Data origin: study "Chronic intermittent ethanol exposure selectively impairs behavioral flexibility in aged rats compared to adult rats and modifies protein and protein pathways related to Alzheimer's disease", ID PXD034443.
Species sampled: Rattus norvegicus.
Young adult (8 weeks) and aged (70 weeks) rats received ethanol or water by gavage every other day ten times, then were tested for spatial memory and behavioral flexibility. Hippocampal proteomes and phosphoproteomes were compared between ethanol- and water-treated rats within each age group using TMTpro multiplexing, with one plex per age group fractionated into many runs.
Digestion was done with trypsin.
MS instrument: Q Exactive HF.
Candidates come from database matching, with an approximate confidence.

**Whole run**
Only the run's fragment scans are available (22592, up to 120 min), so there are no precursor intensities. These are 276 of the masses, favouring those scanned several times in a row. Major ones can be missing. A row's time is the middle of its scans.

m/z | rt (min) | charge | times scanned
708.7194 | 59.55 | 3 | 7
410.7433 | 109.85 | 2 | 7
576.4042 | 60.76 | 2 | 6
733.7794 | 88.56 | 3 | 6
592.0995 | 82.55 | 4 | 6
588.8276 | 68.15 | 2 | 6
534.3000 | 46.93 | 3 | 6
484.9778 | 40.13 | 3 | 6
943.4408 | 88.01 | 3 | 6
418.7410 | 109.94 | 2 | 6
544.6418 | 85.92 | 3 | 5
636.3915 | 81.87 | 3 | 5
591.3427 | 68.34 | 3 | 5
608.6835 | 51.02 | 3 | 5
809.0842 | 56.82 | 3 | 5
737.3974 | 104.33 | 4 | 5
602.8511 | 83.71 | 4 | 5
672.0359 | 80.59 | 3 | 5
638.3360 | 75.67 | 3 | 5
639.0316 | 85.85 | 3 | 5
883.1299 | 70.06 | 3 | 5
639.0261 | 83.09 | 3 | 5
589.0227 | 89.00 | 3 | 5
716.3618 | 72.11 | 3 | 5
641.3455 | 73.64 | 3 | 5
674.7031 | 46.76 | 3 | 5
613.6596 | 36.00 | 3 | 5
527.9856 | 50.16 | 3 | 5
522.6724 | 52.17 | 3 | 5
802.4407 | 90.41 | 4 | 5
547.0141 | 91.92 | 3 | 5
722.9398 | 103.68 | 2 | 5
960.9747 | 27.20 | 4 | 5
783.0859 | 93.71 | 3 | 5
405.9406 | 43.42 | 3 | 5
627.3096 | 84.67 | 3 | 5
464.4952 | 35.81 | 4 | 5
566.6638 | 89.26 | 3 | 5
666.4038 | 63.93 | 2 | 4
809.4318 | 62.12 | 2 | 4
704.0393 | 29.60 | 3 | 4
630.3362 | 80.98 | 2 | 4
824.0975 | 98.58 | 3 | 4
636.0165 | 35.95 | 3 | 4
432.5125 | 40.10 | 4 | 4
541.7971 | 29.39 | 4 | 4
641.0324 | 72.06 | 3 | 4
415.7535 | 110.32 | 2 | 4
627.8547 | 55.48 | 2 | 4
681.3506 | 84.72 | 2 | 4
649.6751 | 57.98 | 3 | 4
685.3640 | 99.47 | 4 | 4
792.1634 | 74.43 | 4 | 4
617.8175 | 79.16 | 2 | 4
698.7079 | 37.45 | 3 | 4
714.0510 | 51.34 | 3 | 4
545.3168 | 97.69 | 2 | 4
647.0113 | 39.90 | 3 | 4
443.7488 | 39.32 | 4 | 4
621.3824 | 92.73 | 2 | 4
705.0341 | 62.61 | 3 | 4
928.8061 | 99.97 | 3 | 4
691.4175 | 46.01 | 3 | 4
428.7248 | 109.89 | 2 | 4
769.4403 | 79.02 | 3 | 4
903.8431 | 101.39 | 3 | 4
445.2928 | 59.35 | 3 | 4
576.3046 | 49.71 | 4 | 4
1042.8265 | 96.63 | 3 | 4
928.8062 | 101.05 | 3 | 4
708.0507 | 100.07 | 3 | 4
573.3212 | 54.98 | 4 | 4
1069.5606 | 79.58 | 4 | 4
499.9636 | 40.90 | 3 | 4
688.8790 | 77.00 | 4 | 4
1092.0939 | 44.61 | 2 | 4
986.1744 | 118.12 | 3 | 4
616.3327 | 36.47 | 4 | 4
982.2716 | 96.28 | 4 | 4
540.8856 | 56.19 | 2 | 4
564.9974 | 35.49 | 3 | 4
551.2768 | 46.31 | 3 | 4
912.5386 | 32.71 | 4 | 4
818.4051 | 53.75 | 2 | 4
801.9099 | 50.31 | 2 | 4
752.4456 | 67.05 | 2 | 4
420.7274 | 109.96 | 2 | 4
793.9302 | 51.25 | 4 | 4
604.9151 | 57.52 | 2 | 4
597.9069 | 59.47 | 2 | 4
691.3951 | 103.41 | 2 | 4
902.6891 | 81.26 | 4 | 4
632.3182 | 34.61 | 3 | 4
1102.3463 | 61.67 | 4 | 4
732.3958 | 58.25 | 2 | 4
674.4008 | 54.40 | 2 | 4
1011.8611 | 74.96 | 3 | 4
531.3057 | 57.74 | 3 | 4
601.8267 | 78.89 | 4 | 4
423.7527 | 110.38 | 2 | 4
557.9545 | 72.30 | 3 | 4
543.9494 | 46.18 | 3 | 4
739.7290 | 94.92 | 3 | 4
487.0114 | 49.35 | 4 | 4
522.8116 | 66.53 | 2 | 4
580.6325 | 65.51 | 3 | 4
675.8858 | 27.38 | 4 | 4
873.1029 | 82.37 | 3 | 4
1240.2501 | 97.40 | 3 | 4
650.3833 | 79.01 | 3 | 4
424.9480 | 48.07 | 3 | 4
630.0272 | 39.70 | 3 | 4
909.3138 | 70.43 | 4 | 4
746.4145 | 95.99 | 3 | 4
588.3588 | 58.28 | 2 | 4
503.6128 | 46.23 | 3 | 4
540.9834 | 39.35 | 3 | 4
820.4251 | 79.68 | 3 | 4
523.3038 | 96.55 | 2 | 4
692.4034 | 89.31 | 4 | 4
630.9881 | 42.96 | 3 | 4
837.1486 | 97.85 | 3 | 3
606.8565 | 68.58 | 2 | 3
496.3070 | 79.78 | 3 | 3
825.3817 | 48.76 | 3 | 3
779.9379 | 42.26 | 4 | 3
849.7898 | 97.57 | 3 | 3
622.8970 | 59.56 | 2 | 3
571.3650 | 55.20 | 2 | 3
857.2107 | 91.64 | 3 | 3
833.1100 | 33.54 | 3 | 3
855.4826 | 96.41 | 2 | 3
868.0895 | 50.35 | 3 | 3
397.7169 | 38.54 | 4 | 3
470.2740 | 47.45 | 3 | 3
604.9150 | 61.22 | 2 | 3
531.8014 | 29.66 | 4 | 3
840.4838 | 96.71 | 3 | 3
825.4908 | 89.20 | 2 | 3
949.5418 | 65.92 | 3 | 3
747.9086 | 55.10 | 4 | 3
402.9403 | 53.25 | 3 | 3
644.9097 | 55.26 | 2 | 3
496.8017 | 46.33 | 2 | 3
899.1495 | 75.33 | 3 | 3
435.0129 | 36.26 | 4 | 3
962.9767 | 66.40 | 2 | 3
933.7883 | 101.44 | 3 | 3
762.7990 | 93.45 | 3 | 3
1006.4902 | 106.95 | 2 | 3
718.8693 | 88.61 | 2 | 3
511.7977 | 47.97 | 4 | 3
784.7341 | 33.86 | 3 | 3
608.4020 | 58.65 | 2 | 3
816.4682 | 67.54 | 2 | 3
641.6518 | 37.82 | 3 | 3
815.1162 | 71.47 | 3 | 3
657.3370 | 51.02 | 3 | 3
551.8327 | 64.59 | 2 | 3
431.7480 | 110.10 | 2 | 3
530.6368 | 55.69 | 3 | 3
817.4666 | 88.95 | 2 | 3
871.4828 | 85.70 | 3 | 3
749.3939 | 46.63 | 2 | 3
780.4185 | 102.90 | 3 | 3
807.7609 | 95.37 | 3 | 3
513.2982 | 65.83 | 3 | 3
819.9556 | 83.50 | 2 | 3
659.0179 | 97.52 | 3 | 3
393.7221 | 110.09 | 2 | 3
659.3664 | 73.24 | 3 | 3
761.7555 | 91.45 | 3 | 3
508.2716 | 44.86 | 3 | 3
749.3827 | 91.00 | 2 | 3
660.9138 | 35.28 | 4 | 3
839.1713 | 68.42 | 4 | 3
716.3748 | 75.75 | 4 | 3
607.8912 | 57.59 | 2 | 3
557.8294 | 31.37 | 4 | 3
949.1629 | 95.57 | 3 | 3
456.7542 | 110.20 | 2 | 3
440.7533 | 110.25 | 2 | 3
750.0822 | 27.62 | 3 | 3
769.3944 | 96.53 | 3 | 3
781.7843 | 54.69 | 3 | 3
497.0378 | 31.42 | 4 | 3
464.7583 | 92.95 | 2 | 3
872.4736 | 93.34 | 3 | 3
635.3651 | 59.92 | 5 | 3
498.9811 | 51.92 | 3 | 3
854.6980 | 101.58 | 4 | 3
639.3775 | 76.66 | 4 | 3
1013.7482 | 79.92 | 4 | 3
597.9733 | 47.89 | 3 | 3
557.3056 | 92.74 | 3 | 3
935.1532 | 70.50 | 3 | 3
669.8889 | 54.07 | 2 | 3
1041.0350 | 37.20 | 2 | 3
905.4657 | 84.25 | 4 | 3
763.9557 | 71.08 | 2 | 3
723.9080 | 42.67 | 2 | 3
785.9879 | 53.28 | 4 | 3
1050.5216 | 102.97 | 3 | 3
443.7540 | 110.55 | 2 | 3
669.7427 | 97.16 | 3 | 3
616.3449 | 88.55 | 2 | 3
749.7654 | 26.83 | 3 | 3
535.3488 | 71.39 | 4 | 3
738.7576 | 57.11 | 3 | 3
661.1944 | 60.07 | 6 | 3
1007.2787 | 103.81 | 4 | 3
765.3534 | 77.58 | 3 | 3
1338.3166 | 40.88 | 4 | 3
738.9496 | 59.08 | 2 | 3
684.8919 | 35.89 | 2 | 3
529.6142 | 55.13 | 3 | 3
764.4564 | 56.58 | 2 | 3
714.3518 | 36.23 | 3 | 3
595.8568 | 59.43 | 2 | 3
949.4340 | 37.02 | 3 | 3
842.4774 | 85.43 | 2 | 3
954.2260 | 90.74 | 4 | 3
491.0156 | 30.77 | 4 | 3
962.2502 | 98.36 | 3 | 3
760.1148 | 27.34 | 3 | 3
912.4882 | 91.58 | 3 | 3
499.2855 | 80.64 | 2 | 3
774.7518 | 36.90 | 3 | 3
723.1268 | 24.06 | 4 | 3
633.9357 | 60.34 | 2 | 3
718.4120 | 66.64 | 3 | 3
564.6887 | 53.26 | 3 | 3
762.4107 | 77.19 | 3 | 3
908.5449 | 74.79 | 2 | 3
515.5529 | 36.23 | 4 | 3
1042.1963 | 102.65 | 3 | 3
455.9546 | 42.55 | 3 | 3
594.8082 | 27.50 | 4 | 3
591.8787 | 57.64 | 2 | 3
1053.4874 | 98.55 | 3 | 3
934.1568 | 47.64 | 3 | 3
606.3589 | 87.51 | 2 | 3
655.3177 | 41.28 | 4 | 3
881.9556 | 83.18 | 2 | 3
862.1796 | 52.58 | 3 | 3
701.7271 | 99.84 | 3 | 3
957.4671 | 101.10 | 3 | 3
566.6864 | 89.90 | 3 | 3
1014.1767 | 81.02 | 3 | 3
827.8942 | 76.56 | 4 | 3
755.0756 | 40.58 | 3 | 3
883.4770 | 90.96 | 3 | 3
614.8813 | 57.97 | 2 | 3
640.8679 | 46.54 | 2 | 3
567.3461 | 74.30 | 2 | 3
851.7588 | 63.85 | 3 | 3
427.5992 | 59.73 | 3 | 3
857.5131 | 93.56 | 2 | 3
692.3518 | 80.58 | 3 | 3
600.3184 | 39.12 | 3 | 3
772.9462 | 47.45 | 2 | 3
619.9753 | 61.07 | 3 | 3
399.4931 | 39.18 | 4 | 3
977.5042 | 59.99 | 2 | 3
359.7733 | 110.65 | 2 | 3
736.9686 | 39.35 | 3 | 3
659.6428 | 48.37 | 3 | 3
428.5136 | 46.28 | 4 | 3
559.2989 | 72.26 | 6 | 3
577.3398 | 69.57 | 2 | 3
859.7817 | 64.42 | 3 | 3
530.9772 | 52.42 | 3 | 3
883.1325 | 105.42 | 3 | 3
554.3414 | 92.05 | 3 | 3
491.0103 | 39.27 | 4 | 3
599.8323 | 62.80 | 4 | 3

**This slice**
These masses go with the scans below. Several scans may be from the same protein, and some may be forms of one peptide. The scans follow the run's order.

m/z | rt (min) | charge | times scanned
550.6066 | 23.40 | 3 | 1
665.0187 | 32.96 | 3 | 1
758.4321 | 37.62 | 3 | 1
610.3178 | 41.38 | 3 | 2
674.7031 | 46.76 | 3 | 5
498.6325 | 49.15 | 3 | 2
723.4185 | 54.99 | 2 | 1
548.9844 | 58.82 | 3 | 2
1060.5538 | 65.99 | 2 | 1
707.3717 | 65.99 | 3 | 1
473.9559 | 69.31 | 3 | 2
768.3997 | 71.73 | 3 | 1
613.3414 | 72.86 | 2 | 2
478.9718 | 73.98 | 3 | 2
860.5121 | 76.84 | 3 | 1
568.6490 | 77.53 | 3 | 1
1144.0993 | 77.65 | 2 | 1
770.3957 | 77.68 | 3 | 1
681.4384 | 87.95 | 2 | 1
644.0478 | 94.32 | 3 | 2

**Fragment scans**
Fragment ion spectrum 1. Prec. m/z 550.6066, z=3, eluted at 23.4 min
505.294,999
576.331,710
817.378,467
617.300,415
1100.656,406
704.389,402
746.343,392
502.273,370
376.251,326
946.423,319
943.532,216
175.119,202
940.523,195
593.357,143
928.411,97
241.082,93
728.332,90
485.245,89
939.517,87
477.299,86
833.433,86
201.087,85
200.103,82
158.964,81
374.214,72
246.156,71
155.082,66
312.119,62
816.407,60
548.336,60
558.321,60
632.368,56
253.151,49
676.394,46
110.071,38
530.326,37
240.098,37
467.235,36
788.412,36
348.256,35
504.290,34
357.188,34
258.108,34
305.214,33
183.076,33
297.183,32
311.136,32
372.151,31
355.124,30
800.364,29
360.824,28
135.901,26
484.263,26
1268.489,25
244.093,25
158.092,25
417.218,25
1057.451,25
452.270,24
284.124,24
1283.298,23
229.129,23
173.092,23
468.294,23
Peptide call: (tmtpro)-AEAQEAEDQQAR (confidence 99%)
From: ProSAAS (Pcsk1n, Q9QXU9)
Marked peaks: y(1)-NH3 = 158.09, internal-EA-CO = 173.09, y(1) = 175.12, internal-EA-H2O = 183.08, internal-AQ = 200.10, internal-EA = 201.09, y(2)-NH3 = 229.13, internal-QE-H2O = 240.10, internal-DQ = 244.09, y(2) = 246.16, internal-QE = 258.11, tag ion = 305.21, a(1) = 348.26, y(3)-NH3 = 357.19, internal-DQQ = 372.15, y(3) = 374.21, b(1) = 376.25, a(2) = 477.30, y(4)-H2O = 484.26, y(4)-NH3 = 485.25, y(4) = 502.27, b(2) = 505.29, a(3) = 548.34, b(3)-H2O = 558.32, b(3) = 576.33, y(5) = 617.30, a(4) = 676.39, b(4) = 704.39, y(6)-H2O = 728.33, y(6) = 746.34, b(5)-NH3 = 816.41, y(7) = 817.38, b(5) = 833.43, y(8)-H2O = 928.41, y(8) = 946.42, y(9)-NH3 = 1057.45

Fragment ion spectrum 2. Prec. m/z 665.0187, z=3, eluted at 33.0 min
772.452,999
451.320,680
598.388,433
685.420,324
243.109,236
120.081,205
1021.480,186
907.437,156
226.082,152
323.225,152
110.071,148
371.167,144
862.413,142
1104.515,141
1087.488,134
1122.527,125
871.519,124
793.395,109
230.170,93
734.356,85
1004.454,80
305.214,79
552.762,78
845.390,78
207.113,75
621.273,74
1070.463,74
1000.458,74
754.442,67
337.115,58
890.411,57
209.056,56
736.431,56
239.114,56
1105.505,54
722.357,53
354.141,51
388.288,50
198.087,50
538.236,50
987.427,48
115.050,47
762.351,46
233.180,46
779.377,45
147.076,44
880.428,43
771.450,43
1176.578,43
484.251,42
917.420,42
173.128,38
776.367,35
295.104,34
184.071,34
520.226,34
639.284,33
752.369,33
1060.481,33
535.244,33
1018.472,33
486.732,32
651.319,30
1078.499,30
Peptide call: NQQITHANNTVSSFK(tmtpro) (confidence 99%)
From: Heat shock protein 105 kDa (Hsph1, Q66HA8)
Marked peaks: immonium H = 110.07, immonium F = 120.08, b(2)-NH3 = 226.08, internal-TH = 239.11, b(2) = 243.11, tag ion = 305.21, b(3)-NH3 = 354.14, b(3) = 371.17, y(1) = 451.32, b(4) = 484.25, b(10)-H2O++ = 552.76, y(2) = 598.39, y(3) = 685.42, b(6) = 722.36, y(4)-H2O = 754.44, y(4) = 772.45, b(7)-NH3 = 776.37, b(7) = 793.40, y(5) = 871.52, b(8)-NH3 = 890.41, b(8) = 907.44, b(9)-NH3 = 1004.45, b(9) = 1021.48, b(10)-H2O = 1104.52, b(10)-NH3 = 1105.51, b(10) = 1122.53

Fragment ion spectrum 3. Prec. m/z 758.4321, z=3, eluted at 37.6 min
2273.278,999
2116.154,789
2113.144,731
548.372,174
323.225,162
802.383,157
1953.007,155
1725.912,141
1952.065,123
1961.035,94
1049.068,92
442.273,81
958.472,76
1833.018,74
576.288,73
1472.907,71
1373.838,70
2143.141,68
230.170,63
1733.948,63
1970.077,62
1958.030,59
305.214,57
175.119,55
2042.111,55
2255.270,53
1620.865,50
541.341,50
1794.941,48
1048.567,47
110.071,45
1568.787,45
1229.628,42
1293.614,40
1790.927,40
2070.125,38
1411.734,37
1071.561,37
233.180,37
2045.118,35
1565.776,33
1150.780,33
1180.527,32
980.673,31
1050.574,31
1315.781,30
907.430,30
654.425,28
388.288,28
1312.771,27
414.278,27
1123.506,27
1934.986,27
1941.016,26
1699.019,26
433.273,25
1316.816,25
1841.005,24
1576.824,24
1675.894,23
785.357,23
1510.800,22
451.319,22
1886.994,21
Peptide call: (tmtpro)-QEESESEGLK(tmtpro)PK(tmtpro) (confidence 90%)
From: PR domain zinc finger protein 2 (Prdm2, Q63755)
Marked peaks: tag ion = 305.21, b(1) = 433.27, y(1) = 451.32, y(2) = 548.37, b(5) = 907.43, y(3) = 980.67, b(7) = 1123.51, y(5) = 1150.78, b(8) = 1180.53, b(9) = 1293.61, b(10) = 1725.91, y(11) = 1841.01, prec = 2273.28

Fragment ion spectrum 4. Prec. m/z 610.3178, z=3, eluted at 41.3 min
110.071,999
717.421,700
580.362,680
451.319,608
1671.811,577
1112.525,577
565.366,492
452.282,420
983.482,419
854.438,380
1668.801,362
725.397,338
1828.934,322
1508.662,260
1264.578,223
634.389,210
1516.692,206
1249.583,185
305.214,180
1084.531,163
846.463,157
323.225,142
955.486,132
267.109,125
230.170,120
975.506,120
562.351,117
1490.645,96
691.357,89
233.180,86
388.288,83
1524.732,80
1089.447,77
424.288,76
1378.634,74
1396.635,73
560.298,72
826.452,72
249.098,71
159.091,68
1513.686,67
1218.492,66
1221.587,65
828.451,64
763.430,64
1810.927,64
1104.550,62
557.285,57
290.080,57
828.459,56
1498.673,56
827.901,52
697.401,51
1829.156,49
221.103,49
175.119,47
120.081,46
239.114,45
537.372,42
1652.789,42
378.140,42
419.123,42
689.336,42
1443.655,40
Peptide call: (tmtpro)-FIC(cam)EQ(deam)EHEK(tmtpro) (confidence 99%)
From: Heat shock protein 105 kDa (Hsph1, Q66HA8)
Marked peaks: immonium H = 110.07, immonium F = 120.08, internal-EH-CO = 239.11, internal-EH-H2O = 249.10, internal-EH = 267.11, internal-C(cam)E = 290.08, tag ion = 305.21, internal-C(cam)EQ(deam) = 419.12, a(1) = 424.29, y(1) = 451.32, b(1) = 452.28, a(2) = 537.37, y(2)-H2O = 562.35, b(2) = 565.37, y(2) = 580.36, y(8)++ = 689.34, a(3) = 697.40, y(3) = 717.42, b(3) = 725.40, y(4)-H2O = 828.45, y(4) = 846.46, b(4) = 854.44, a(5) = 955.49, y(5) = 975.51, b(5) = 983.48, a(6) = 1084.53, y(6) = 1104.55, b(6) = 1112.53, a(7) = 1221.59, b(7) = 1249.58, y(7) = 1264.58, b(8) = 1378.63, prec = 1828.93

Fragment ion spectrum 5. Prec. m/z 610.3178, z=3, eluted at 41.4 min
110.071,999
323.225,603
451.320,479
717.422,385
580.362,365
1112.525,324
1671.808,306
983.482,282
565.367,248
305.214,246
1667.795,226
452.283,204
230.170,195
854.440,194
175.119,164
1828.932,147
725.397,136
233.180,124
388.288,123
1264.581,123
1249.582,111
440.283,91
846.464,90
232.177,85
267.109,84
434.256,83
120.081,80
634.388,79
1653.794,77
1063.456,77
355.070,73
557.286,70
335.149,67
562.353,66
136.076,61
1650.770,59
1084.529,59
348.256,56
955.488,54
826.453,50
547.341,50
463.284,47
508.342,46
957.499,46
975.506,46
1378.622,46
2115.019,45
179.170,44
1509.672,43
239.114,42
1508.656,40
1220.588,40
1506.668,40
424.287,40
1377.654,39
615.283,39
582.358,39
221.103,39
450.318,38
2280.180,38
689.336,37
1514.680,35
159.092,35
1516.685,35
The same precursor as scan 4 and at about the same time. The peaks in common include that scan's b(8), y(1), y(2), y(3), y(4), y(5), y(7) and y(8)++.
Peptide call: (tmtpro)-FIC(cam)EQ(deam)EHEK(tmtpro) (confidence 99%)
From: Heat shock protein 105 kDa (Hsph1, Q66HA8)
Marked peaks: immonium H = 110.07, immonium F = 120.08, internal-EH-CO = 239.11, internal-EH = 267.11, tag ion = 305.21, a(1) = 424.29, y(1) = 451.32, b(1) = 452.28, y(2)-H2O = 562.35, b(2) = 565.37, y(2) = 580.36, y(8)++ = 689.34, y(3) = 717.42, b(3) = 725.40, y(4) = 846.46, b(4) = 854.44, a(5) = 955.49, y(5)-H2O = 957.50, y(5) = 975.51, b(5) = 983.48, a(6) = 1084.53, b(6) = 1112.53, b(7) = 1249.58, y(7) = 1264.58, y(8) = 1377.65, b(8) = 1378.62, prec = 1828.93

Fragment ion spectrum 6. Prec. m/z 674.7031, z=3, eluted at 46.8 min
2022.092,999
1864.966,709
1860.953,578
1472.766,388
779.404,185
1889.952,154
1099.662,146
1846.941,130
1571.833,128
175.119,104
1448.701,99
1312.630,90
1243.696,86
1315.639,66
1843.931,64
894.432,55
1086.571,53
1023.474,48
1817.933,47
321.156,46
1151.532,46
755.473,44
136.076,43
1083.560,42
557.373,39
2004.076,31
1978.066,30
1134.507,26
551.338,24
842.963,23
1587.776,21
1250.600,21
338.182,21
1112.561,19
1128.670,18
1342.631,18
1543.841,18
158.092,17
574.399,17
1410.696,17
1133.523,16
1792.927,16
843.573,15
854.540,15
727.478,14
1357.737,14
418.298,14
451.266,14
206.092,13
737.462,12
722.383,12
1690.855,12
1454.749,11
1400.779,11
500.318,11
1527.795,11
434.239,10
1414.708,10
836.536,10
Peptide call: (tmtpro)-IRPTVQEDGGDVIYR (confidence 99%)
From: NFU1 iron-sulfur cluster scaffold homolog, mitochondrial (Nfu1, D3ZA85)
Marked peaks: immonium Y = 136.08, y(1)-NH3 = 158.09, y(1) = 175.12, y(2)-NH3 = 321.16, y(2) = 338.18, b(1) = 418.30, y(3)-NH3 = 434.24, y(3) = 451.27, b(6)++ = 500.32, b(2)-NH3 = 557.37, b(2) = 574.40, y(6) = 722.38, b(4)-NH3 = 755.47, y(7) = 779.40, b(13)++ = 842.96, b(5)-NH3 = 854.54, y(8) = 894.43, y(9) = 1023.47, b(7) = 1128.67, y(10)-H2O = 1133.52, y(10)-NH3 = 1134.51, y(10) = 1151.53, b(8) = 1243.70, y(11) = 1250.60, b(10) = 1357.74, y(13) = 1448.70, b(11)-H2O = 1454.75, b(11) = 1472.77, a(12) = 1543.84, b(12) = 1571.83, y(14)-NH3 = 1587.78, prec = 2022.09

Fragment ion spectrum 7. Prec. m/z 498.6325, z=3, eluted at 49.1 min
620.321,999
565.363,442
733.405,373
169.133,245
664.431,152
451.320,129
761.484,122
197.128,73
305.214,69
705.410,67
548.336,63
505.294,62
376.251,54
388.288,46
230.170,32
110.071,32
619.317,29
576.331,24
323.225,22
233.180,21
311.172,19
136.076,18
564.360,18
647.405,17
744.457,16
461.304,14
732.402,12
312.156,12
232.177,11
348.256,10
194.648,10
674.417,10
Peptide call: (tmtpro)-AEDIPVNK(tmtpro) (confidence 99%)
From: Solute carrier family 15 member 2 (Slc15a2, Q63424)
Marked peaks: internal-PV-CO = 169.13, internal-PV = 197.13, tag ion = 305.21, internal-PVN = 311.17, a(1) = 348.26, b(1) = 376.25, y(1) = 451.32, b(2) = 505.29, y(2)-NH3 = 548.34, y(2) = 565.36, b(3) = 620.32, y(3)-NH3 = 647.41, y(3) = 664.43, a(4) = 705.41, b(4) = 733.41, y(4)-NH3 = 744.46, y(4) = 761.48

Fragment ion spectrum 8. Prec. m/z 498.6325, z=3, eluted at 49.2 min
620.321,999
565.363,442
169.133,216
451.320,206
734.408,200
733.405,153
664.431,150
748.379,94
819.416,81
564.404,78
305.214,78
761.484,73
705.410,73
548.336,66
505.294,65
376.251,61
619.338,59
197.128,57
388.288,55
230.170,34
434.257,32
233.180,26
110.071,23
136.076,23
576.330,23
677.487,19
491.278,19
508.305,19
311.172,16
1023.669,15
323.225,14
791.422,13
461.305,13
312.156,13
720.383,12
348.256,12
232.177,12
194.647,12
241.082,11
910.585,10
The same precursor as scan 7 and at about the same time. Recurring here: that scan's b(1), b(2), b(3), b(4), y(1), y(2), y(3) and y(4).
Peptide call: (tmtpro)-AEDIPVNK(tmtpro) (confidence 99%)
From: Solute carrier family 15 member 2 (Slc15a2, Q63424)
Marked peaks: internal-PV-CO = 169.13, internal-PV = 197.13, tag ion = 305.21, internal-PVN = 311.17, a(1) = 348.26, b(1) = 376.25, y(1) = 451.32, b(2) = 505.29, y(2)-NH3 = 548.34, y(2) = 565.36, b(3) = 620.32, y(3) = 664.43, a(4) = 705.41, b(4) = 733.41, y(4) = 761.48

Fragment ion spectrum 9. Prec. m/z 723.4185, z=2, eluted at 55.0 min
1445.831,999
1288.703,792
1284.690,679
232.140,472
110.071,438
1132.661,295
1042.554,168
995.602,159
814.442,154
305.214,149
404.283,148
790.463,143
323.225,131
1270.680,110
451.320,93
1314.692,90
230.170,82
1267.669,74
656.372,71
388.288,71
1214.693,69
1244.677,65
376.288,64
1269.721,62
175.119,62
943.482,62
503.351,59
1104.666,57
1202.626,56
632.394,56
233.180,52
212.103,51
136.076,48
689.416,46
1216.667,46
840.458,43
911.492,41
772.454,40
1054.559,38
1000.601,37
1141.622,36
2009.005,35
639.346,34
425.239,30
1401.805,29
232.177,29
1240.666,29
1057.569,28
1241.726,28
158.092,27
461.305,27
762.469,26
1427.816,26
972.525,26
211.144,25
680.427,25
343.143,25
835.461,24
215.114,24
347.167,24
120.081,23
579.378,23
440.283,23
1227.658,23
Peptide call: (tmtpro)-VVEGTPLVDGR (confidence 99%)
From: Delta(14)-sterol reductase LBR (Lbr, O08984)
Marked peaks: y(1)-NH3 = 158.09, y(1) = 175.12, y(2)-NH3 = 215.11, y(2) = 232.14, tag ion = 305.21, y(3) = 347.17, a(1) = 376.29, b(1) = 404.28, internal-PLVD = 425.24, b(2) = 503.35, b(3) = 632.39, y(6)-NH3 = 639.35, y(6) = 656.37, b(4) = 689.42, a(5) = 762.47, b(5)-H2O = 772.45, b(5) = 790.46, y(8) = 814.44, y(9) = 943.48, b(7) = 1000.60, y(10) = 1042.55, b(9) = 1214.69, prec = 1445.83

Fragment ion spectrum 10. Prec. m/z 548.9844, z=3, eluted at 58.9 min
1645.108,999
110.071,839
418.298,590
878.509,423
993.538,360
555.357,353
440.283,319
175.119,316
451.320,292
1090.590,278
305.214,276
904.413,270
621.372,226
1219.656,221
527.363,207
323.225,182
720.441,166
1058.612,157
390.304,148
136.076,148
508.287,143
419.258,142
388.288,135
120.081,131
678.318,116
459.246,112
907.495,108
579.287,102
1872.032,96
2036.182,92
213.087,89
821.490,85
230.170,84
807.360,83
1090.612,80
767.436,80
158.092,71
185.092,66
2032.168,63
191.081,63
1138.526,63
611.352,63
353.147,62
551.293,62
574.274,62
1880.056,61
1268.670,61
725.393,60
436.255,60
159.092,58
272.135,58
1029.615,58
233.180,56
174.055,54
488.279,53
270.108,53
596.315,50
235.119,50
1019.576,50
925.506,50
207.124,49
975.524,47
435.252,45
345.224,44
Peptide call: (tmtpro)-LHPDGTVLYGLR (confidence 99%)
From: Gamma-aminobutyric acid receptor subunit beta-1 (Gabrb1, P15431) (or a close relative)
Marked peaks: immonium H = 110.07, immonium Y = 136.08, y(1)-NH3 = 158.09, y(1) = 175.12, internal-PD-CO = 185.09, internal-HP-CO = 207.12, internal-PD = 213.09, internal-HP = 235.12, internal-PDG = 270.11, tag ion = 305.21, y(3) = 345.22, a(1) = 390.30, b(1) = 418.30, y(4) = 508.29, a(2) = 527.36, b(2) = 555.36, y(5) = 621.37, y(6) = 720.44, b(4) = 767.44, y(7) = 821.49, y(8) = 878.51, b(6)-H2O = 907.50, b(6) = 925.51, y(9)-H2O = 975.52, y(9) = 993.54, y(10) = 1090.59

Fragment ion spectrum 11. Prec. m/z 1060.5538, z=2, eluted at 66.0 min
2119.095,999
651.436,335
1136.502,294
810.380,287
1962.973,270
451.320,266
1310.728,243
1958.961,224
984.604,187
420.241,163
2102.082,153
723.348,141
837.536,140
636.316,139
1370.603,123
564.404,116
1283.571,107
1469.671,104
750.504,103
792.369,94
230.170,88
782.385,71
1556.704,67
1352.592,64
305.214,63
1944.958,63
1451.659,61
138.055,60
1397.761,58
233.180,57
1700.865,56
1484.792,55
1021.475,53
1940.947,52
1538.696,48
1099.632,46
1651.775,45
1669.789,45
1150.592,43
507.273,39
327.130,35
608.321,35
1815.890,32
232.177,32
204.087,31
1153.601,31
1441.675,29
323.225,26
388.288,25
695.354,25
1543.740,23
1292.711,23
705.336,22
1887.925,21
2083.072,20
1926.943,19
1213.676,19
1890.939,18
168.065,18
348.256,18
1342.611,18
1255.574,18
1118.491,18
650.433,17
Peptide call: (tmtpro)-DSESSPNDFSVSLK(tmtpro) (confidence 99%)
From: Cytoplasmic protein (Nck1, A0A9K3Y859)
Marked peaks: tag ion = 305.21, internal-PND = 327.13, b(1) = 420.24, y(1) = 451.32, b(2) = 507.27, y(2) = 564.40, a(3) = 608.32, b(3) = 636.32, y(3) = 651.44, a(4) = 695.35, b(4)-H2O = 705.34, b(4) = 723.35, y(4) = 750.50, a(5) = 782.39, b(5)-H2O = 792.37, b(5) = 810.38, y(5) = 837.54, y(6) = 984.60, b(7) = 1021.48, y(7) = 1099.63, b(8)-H2O = 1118.49, b(8) = 1136.50, y(8) = 1213.68, a(9) = 1255.57, b(9) = 1283.57, y(9)-H2O = 1292.71, y(9) = 1310.73, a(10) = 1342.61, b(10)-H2O = 1352.59, b(10) = 1370.60, y(10) = 1397.76, a(11) = 1441.68, b(11)-H2O = 1451.66, b(11) = 1469.67, y(11) = 1484.79, b(12)-H2O = 1538.70, b(12) = 1556.70, b(13)-H2O = 1651.78, b(13) = 1669.79, y(13) = 1700.87

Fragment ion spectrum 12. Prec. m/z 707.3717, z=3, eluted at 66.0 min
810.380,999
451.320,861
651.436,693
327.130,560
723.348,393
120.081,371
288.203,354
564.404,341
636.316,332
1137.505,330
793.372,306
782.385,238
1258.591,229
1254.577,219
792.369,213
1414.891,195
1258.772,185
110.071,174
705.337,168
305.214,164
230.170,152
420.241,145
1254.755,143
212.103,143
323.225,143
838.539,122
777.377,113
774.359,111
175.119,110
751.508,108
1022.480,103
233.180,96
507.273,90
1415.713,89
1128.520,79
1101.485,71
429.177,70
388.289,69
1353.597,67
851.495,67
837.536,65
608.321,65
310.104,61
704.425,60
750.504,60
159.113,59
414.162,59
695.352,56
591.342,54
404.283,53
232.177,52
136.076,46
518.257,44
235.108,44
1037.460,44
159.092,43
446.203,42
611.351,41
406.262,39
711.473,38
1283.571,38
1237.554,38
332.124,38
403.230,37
The same neutral mass as scan 11, at another charge and at about the same time. Shared peaks include that scan's b(4), b(5), b(9), y(1), y(2), y(3), y(4) and y(5).
Peptide call: (tmtpro)-DSESSPNDFSVSLK(tmtpro) (confidence 99%)
From: Cytoplasmic protein (Nck1, A0A9K3Y859)
Marked peaks: immonium F = 120.08, internal-PN = 212.10, internal-FS = 235.11, tag ion = 305.21, internal-PND = 327.13, internal-SPND = 414.16, b(1) = 420.24, y(1) = 451.32, b(2) = 507.27, y(2) = 564.40, a(3) = 608.32, b(3) = 636.32, y(3) = 651.44, a(4) = 695.35, b(4)-H2O = 705.34, b(4) = 723.35, y(4) = 750.50, a(5) = 782.39, b(5)-H2O = 792.37, b(5) = 810.38, y(5) = 837.54, b(9) = 1283.57

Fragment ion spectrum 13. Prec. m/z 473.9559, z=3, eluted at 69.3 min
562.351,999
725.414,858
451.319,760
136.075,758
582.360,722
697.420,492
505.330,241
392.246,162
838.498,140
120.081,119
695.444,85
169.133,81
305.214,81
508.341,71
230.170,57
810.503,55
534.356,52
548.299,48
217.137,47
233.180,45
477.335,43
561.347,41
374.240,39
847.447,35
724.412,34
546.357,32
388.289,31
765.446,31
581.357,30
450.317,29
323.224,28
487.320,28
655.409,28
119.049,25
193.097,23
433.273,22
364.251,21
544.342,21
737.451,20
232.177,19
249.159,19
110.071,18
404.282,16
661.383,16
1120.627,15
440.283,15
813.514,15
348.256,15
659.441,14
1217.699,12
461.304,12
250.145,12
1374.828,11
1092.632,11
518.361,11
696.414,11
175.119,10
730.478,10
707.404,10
Peptide call: (tmtpro)-SLGYLMK(tmtpro) (confidence 99%)
From: MAGUK p55 subfamily member 3 (Mpp3, O88954)
Marked peaks: immonium Y = 136.08, tag ion = 305.21, a(1) = 364.25, b(1) = 392.25, y(1) = 451.32, a(2) = 477.34, b(2)-H2O = 487.32, b(2) = 505.33, a(3) = 534.36, b(3)-H2O = 544.34, b(3) = 562.35, y(2) = 582.36, y(3) = 695.44, a(4) = 697.42, b(4)-H2O = 707.40, b(4) = 725.41, a(5) = 810.50, b(5) = 838.50

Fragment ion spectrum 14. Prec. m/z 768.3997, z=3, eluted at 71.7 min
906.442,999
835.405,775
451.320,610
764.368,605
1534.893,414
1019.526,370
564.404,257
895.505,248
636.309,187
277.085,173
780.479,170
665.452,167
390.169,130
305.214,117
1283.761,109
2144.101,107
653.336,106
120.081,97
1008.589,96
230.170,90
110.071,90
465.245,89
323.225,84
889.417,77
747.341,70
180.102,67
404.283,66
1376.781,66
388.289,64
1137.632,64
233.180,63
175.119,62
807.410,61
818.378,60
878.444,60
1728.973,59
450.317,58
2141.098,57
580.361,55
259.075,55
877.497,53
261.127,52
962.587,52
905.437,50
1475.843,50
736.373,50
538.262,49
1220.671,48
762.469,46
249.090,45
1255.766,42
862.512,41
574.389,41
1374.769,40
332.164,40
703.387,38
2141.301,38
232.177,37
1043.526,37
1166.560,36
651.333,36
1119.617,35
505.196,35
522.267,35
Peptide call: (tmtpro)-C(cam)GNQAAIM(ox)ELDDTLK(tmtpro) (confidence 99%)
From: Serine/threonine-protein phosphatase 2A catalytic subunit alpha isoform (Ppp2ca, P63331) (or a close relative)
Marked peaks: internal-M(ox)E-CO = 249.09, internal-M(ox)E-H2O = 259.08, internal-IM(ox) = 261.13, internal-M(ox)E = 277.09, tag ion = 305.21, internal-AIM(ox) = 332.16, internal-IM(ox)E = 390.17, y(1) = 451.32, b(1) = 465.25, internal-M(ox)ELD = 505.20, b(2) = 522.27, y(2) = 564.40, b(3) = 636.31, y(3) = 665.45, a(4) = 736.37, b(4)-NH3 = 747.34, y(4)-H2O = 762.47, b(4) = 764.37, y(4) = 780.48, a(5) = 807.41, b(5)-NH3 = 818.38, b(5) = 835.41, y(5)-H2O = 877.50, a(6) = 878.44, b(6)-NH3 = 889.42, y(5) = 895.51, b(6) = 906.44, y(6) = 1008.59, b(7) = 1019.53, y(7)-H2O = 1119.62, y(7) = 1137.63, b(8) = 1166.56, y(8)-CH4SO = 1220.67

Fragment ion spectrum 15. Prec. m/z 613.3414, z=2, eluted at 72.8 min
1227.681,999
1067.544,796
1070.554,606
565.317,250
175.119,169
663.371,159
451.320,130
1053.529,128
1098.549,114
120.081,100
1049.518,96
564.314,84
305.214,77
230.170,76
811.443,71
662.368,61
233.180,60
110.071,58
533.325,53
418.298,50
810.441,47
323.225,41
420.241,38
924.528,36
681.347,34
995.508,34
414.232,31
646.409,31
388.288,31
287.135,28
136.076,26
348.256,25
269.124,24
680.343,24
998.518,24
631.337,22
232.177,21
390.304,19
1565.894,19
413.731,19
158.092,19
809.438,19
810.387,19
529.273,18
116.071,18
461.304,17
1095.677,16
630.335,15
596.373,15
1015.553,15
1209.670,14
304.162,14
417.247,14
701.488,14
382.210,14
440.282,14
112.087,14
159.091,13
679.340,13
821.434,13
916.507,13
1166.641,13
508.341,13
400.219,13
Peptide call: (tmtpro)-IEDFLER (confidence 90%)
From: Small ribosomal subunit protein uS4 (Rps9, P29314)
Marked peaks: immonium R-NH3 = 112.09, immonium F = 120.08, y(1)-NH3 = 158.09, y(1) = 175.12, y(2)-NH3 = 287.14, y(2) = 304.16, tag ion = 305.21, a(1) = 390.30, y(3)-NH3 = 400.22, y(3) = 417.25, b(1) = 418.30, y(4) = 564.31, b(3) = 662.37, y(5) = 679.34, b(4) = 809.44

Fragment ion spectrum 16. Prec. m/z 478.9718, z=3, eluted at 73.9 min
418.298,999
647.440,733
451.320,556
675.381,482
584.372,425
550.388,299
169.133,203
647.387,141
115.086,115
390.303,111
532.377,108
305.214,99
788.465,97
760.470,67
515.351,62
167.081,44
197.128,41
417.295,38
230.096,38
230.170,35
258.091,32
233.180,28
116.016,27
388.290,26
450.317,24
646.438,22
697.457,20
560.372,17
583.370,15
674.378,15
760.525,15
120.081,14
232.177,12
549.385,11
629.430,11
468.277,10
Peptide call: (tmtpro)-LPC(cam)LPVK(tmtpro) (confidence 99%)
From: Phosphatase and actin regulator 1 (Phactr1, P62024)
Marked peaks: internal-PV-CO = 169.13, internal-PV = 197.13, internal-PC(cam)-CO = 230.10, internal-PC(cam) = 258.09, tag ion = 305.21, a(1) = 390.30, b(1) = 418.30, y(1) = 451.32, b(2) = 515.35, y(2)-H2O = 532.38, y(2) = 550.39, y(3)-H2O = 629.43, a(3) = 647.39, y(3) = 647.44, b(3) = 675.38, a(4) = 760.47, y(4) = 760.53, b(4) = 788.47

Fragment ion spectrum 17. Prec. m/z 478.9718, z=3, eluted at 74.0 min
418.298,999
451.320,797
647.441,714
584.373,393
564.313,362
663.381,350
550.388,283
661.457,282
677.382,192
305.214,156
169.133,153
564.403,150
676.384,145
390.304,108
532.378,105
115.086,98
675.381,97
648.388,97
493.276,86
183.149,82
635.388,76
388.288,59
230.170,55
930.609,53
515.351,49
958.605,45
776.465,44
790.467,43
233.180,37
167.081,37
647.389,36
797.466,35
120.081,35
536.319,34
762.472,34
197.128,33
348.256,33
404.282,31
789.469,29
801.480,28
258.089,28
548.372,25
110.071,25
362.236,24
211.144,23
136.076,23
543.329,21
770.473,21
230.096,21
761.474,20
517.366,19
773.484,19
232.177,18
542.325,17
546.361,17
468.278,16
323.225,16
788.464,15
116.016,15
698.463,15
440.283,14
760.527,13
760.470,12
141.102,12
Same precursor as scan 16 and at about the same time. Recurring here: that scan's b(1), b(2), b(3), b(4), y(1), y(2), y(3) and y(4).
Peptide call: (tmtpro)-LPC(cam)LPVK(tmtpro) (confidence 99%)
From: Phosphatase and actin regulator 1 (Phactr1, P62024)
Marked peaks: internal-PV-CO = 169.13, internal-LP-CO = 183.15, internal-PV = 197.13, internal-LP = 211.14, internal-PC(cam)-CO = 230.10, internal-PC(cam) = 258.09, tag ion = 305.21, a(1) = 390.30, b(1) = 418.30, y(1) = 451.32, b(2) = 515.35, y(2)-H2O = 532.38, y(2) = 550.39, a(3) = 647.39, y(3) = 647.44, b(3) = 675.38, a(4) = 760.47, y(4) = 760.53, b(4) = 788.46

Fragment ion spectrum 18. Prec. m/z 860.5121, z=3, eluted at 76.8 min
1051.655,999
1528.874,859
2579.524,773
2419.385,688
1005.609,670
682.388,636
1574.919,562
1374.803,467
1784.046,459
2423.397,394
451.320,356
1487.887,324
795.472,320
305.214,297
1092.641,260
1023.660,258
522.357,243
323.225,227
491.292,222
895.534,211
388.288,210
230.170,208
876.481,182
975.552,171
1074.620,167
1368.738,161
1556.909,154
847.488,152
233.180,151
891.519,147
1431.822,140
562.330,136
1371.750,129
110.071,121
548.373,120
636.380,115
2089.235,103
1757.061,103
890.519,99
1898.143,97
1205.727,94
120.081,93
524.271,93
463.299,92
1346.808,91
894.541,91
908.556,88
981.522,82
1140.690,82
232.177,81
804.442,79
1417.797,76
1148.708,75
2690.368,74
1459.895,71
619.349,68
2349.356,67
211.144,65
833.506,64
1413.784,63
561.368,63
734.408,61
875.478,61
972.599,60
Peptide call: (tmtpro)-WAGK(tmtpro)PPELSPLIC(cam)AK(tmtpro) (confidence 99%)
From: Zc3hc1 protein (Zc3hc1, B2RYM6)
Marked peaks: internal-PL = 211.14, tag ion = 305.21, y(1) = 451.32, a(1) = 463.30, b(1) = 491.29, y(2) = 522.36, internal-PPELS = 524.27, internal-AGK(tmtpro) = 561.37, b(2) = 562.33, b(3) = 619.35, y(3) = 682.39, y(4) = 795.47, y(5) = 908.56, y(6) = 1005.61, a(4) = 1023.66, b(4) = 1051.66, y(7)-H2O = 1074.62, y(7) = 1092.64, b(5) = 1148.71, y(8) = 1205.73, a(7) = 1346.81, b(7) = 1374.80, y(10) = 1431.82, a(8) = 1459.90, b(8) = 1487.89, y(11) = 1528.87, b(9)-H2O = 1556.91, b(9) = 1574.92, b(12) = 1898.14, y(14) = 2089.24, prec = 2579.52

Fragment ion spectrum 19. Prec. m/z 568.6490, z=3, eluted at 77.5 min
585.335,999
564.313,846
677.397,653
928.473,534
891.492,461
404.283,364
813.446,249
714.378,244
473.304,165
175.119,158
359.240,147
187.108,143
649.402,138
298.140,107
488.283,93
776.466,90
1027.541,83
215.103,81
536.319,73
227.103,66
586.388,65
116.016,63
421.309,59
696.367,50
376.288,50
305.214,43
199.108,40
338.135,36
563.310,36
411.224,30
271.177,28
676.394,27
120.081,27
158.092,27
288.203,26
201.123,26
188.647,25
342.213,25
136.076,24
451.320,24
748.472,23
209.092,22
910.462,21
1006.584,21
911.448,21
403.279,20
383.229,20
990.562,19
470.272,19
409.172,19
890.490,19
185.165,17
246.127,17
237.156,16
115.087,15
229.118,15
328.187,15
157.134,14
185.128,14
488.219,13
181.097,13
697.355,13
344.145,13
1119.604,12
Peptide call: (tmtpro)-VC(cam)LVDVEPEALR (confidence 99%)
From: MAGUK p55 subfamily member 3 (Mpp3, O88954)
Marked peaks: internal-AL-CO = 157.13, y(1)-NH3 = 158.09, y(1) = 175.12, internal-AL = 185.13, internal-VD-CO = 187.11, internal-EP-CO = 199.11, internal-VE-CO = 201.12, internal-EP-H2O = 209.09, internal-VD = 215.10, internal-EP = 227.10, internal-VE = 229.12, y(2)-NH3 = 271.18, y(2) = 288.20, internal-PEA = 298.14, tag ion = 305.21, internal-LVD = 328.19, y(3)-NH3 = 342.21, internal-DVE = 344.15, y(3) = 359.24, a(1) = 376.29, b(1) = 404.28, internal-PEAL = 411.22, y(4)-H2O = 470.27, internal-C(cam)LVD = 488.22, y(4) = 488.28, a(2) = 536.32, b(2) = 564.31, y(5) = 585.34, a(3) = 649.40, b(3) = 677.40, y(6)-H2O = 696.37, y(6)-NH3 = 697.36, y(6) = 714.38, a(4) = 748.47, b(4) = 776.47, y(7) = 813.45, b(5) = 891.49, y(8)-H2O = 910.46, y(8)-NH3 = 911.45, y(8) = 928.47, b(6) = 990.56, y(9) = 1027.54, b(7) = 1119.60

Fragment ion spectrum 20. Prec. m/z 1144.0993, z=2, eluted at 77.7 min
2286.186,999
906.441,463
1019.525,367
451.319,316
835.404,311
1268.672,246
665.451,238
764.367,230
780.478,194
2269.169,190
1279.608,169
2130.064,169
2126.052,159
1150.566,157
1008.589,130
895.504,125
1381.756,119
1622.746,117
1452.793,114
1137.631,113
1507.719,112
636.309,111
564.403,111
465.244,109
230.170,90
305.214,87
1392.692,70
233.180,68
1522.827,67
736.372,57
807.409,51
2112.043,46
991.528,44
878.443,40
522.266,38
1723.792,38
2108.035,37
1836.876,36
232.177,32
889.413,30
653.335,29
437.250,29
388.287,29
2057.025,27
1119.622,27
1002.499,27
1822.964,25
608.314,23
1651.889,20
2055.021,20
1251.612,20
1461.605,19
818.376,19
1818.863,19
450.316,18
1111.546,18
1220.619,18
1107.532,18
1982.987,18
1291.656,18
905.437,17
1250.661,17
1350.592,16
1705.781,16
Compared with scan 14, the neutral mass is about 15.99 Da lighter. The peaks in common include scan 14's b(7), y(1), y(2), y(3), y(4), y(5), y(6) and y(7). Moved by the same mass: scan 14's b(8) to 1150.57.
Peptide call: (tmtpro)-C(cam)GNQAAIMELDDTLK(tmtpro) (confidence 99%)
From: Serine/threonine-protein phosphatase 2A catalytic subunit alpha isoform (Ppp2ca, P63331) (or a close relative)
Marked peaks: tag ion = 305.21, a(1) = 437.25, y(1) = 451.32, b(1) = 465.24, b(2) = 522.27, y(2) = 564.40, a(3) = 608.31, b(3) = 636.31, y(3) = 665.45, a(4) = 736.37, b(4) = 764.37, y(4) = 780.48, a(5) = 807.41, b(5)-NH3 = 818.38, b(5) = 835.40, a(6) = 878.44, b(6)-NH3 = 889.41, y(5) = 895.50, b(6) = 906.44, a(7) = 991.53, b(7)-NH3 = 1002.50, y(6) = 1008.59, b(7) = 1019.53, y(7)-H2O = 1119.62, y(7) = 1137.63, b(8) = 1150.57, y(8)-H2O = 1250.66, a(9) = 1251.61, y(8) = 1268.67, b(9) = 1279.61, y(9) = 1381.76, b(10) = 1392.69, y(10) = 1452.79, b(11) = 1507.72, b(12) = 1622.75, y(12) = 1651.89, b(13)-H2O = 1705.78, b(13) = 1723.79, b(14)-H2O = 1818.86, y(14) = 1822.96, b(14) = 1836.88

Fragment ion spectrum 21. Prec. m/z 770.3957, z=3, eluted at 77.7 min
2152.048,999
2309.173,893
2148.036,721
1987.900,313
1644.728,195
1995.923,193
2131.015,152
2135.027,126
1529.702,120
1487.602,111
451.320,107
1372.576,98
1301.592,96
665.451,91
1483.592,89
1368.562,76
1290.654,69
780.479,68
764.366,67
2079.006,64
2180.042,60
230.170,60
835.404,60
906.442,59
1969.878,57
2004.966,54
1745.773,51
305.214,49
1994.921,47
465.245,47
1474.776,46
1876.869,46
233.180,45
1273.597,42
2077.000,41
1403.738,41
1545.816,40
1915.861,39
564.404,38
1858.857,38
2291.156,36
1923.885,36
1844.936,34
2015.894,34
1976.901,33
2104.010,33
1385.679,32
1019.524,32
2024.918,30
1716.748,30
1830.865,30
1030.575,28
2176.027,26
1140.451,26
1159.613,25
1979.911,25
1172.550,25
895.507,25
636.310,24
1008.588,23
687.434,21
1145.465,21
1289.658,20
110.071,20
Compared with scan 20, this peptide measures about 21.98 Da heavier. Recurring here: scan 20's b(6), b(7), y(1), y(2), y(3), y(4), y(5) and y(6). Moved by the same mass: that scan's b(9) to 1301.59, b(11) to 1529.70, b(12) to 1644.73, b(13) to 1745.77, b(14) to 1858.86.
Peptide call: (tmtpro)-C(cam)GNQAAIMELDDTLK(tmtpro) + a sodium ion in place of a proton (+21.982 Da) (site open) (confidence 90%)
From: Serine/threonine-protein phosphatase 2A catalytic subunit alpha isoform (Ppp2ca, P63331) (or a close relative)
Marked peaks: tag ion = 305.21, y(1) = 451.32, b(1) = 465.25, y(2) = 564.40, b(3) = 636.31, y(3) = 665.45, b(4) = 764.37, y(4) = 780.48, b(5) = 835.40, y(5) = 895.51, b(6) = 906.44, y(6) = 1008.59, b(7) = 1019.52, y(7) = 1159.61, a(9) = 1273.60, y(8) = 1290.65, b(9) = 1301.59, y(9) = 1403.74, y(10) = 1474.78, b(11) = 1529.70, y(11) = 1545.82, b(12) = 1644.73, b(13) = 1745.77, a(14) = 1830.87, y(14) = 1844.94, b(14) = 1858.86, prec = 2309.17

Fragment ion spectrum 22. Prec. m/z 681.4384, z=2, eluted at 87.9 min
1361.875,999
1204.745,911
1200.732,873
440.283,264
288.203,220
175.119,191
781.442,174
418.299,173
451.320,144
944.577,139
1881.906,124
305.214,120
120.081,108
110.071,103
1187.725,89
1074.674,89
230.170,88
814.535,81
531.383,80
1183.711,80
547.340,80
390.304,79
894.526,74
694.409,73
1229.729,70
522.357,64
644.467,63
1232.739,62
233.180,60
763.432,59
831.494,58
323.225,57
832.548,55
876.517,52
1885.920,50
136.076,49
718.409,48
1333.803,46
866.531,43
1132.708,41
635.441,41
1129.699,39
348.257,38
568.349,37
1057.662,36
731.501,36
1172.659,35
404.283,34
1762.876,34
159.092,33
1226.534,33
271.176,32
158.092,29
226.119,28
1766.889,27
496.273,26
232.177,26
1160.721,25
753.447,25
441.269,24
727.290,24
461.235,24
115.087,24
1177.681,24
Peptide call: (tmtpro)-ILLSTLEIR (confidence 99%)
From: Gamma-aminobutyric acid receptor subunit beta-1 (Gabrb1, P15431)
Marked peaks: y(1)-NH3 = 158.09, y(1) = 175.12, y(2)-NH3 = 271.18, y(2) = 288.20, tag ion = 305.21, a(1) = 390.30, b(1) = 418.30, b(2) = 531.38, b(3) = 644.47, y(6) = 718.41, b(4) = 731.50, b(5)-H2O = 814.54, y(7) = 831.49, b(5) = 832.55, y(8) = 944.58, b(7) = 1074.67, prec = 1361.88

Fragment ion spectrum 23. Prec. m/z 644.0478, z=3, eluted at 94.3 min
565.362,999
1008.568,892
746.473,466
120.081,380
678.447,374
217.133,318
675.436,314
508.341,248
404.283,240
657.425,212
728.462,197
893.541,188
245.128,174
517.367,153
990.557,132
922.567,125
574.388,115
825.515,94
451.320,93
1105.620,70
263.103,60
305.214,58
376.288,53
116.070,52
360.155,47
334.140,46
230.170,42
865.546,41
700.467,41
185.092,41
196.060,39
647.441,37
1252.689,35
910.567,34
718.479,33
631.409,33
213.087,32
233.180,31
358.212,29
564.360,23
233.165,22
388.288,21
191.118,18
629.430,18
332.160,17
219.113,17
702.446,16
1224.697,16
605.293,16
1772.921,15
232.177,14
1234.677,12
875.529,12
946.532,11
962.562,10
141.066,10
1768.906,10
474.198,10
Peptide call: (tmtpro)-VLGTAFDPFLGGK(tmtpro) (confidence 99%)
From: Heat shock protein 105 kDa (Hsph1, Q66HA8)
Marked peaks: immonium F = 120.08, internal-DP-CO = 185.09, internal-AF-CO = 191.12, internal-DP = 213.09, internal-PF-CO = 217.13, internal-AF = 219.11, internal-PF = 245.13, internal-FD = 263.10, tag ion = 305.21, internal-AFD = 334.14, internal-PFL = 358.21, internal-FDP = 360.16, a(1) = 376.29, b(1) = 404.28, y(1) = 451.32, y(2) = 508.34, b(2) = 517.37, y(3) = 565.36, b(3) = 574.39, a(4) = 647.44, b(4)-H2O = 657.43, b(4) = 675.44, y(4) = 678.45, a(5) = 718.48, b(5)-H2O = 728.46, b(5) = 746.47, y(5) = 825.52, a(6) = 865.55, b(6)-H2O = 875.53, b(6) = 893.54, y(6) = 922.57, b(7)-H2O = 990.56, b(7) = 1008.57, b(8) = 1105.62, a(9) = 1224.70, b(9)-H2O = 1234.68, b(9) = 1252.69

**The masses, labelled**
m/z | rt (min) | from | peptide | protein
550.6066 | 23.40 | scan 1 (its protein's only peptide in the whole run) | (tmtpro)-AEAQEAEDQQAR | Pcsk1n (rests on one peptide)
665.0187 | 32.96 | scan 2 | NQQITHANNTVSSFK(tmtpro) | Hsph1
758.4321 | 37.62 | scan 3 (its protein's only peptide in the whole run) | (tmtpro)-QEESESEGLK(tmtpro)PK(tmtpro) | Prdm2 (rests on one peptide)
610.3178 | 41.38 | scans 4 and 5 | (tmtpro)-FIC(cam)EQ(deam)EHEK(tmtpro) | Hsph1
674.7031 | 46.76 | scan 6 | (tmtpro)-IRPTVQEDGGDVIYR | Nfu1
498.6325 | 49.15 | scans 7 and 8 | (tmtpro)-AEDIPVNK(tmtpro) | Slc15a2
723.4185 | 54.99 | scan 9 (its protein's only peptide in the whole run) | (tmtpro)-VVEGTPLVDGR | Lbr (rests on one peptide)
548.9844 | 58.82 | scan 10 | (tmtpro)-LHPDGTVLYGLR | Gabrb1 (or a close relative)
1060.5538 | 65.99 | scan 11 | (tmtpro)-DSESSPNDFSVSLK(tmtpro) | Nck1
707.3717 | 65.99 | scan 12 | (tmtpro)-DSESSPNDFSVSLK(tmtpro) | Nck1
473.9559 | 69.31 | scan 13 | (tmtpro)-SLGYLMK(tmtpro) | Mpp3
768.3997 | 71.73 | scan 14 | (tmtpro)-C(cam)GNQAAIM(ox)ELDDTLK(tmtpro) | Ppp2ca (or a close relative)
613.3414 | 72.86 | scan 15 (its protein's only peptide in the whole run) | (tmtpro)-IEDFLER | Rps9 (rests on one peptide)
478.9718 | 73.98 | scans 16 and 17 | (tmtpro)-LPC(cam)LPVK(tmtpro) | Phactr1
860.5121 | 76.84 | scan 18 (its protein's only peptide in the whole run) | (tmtpro)-WAGK(tmtpro)PPELSPLIC(cam)AK(tmtpro) | Zc3hc1 (rests on one peptide)
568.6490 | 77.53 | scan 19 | (tmtpro)-VC(cam)LVDVEPEALR | Mpp3
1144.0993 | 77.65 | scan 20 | (tmtpro)-C(cam)GNQAAIMELDDTLK(tmtpro) | Ppp2ca (or a close relative)
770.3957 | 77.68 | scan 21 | (tmtpro)-C(cam)GNQAAIMELDDTLK(tmtpro), carrying a sodium ion in place of a proton (+21.982 Da) at an undetermined site | Ppp2ca (or a close relative)
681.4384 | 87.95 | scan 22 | (tmtpro)-ILLSTLEIR | Gabrb1
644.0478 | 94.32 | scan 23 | (tmtpro)-VLGTAFDPFLGGK(tmtpro) | Hsph1

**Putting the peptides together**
- Scans 2, 4, 5 and 23: 3 peptides of Heat shock protein 105 kDa (Hsph1, Q66HA8). These scans cover residues 54-68, 222-234 and 657-665 of its 858 residues.
- Scans 10 and 22: 2 peptides of Gamma-aminobutyric acid receptor subunit beta-1 (Gabrb1, P15431). These scans cover residues 143-154 and 367-375 of its 474 residues. 1 of the peptides could also come from a close relative.
- Scans 13 and 19: 2 peptides of MAGUK p55 subfamily member 3 (Mpp3, O88954). These scans cover residues 42-48 and 478-489 of its 585 residues.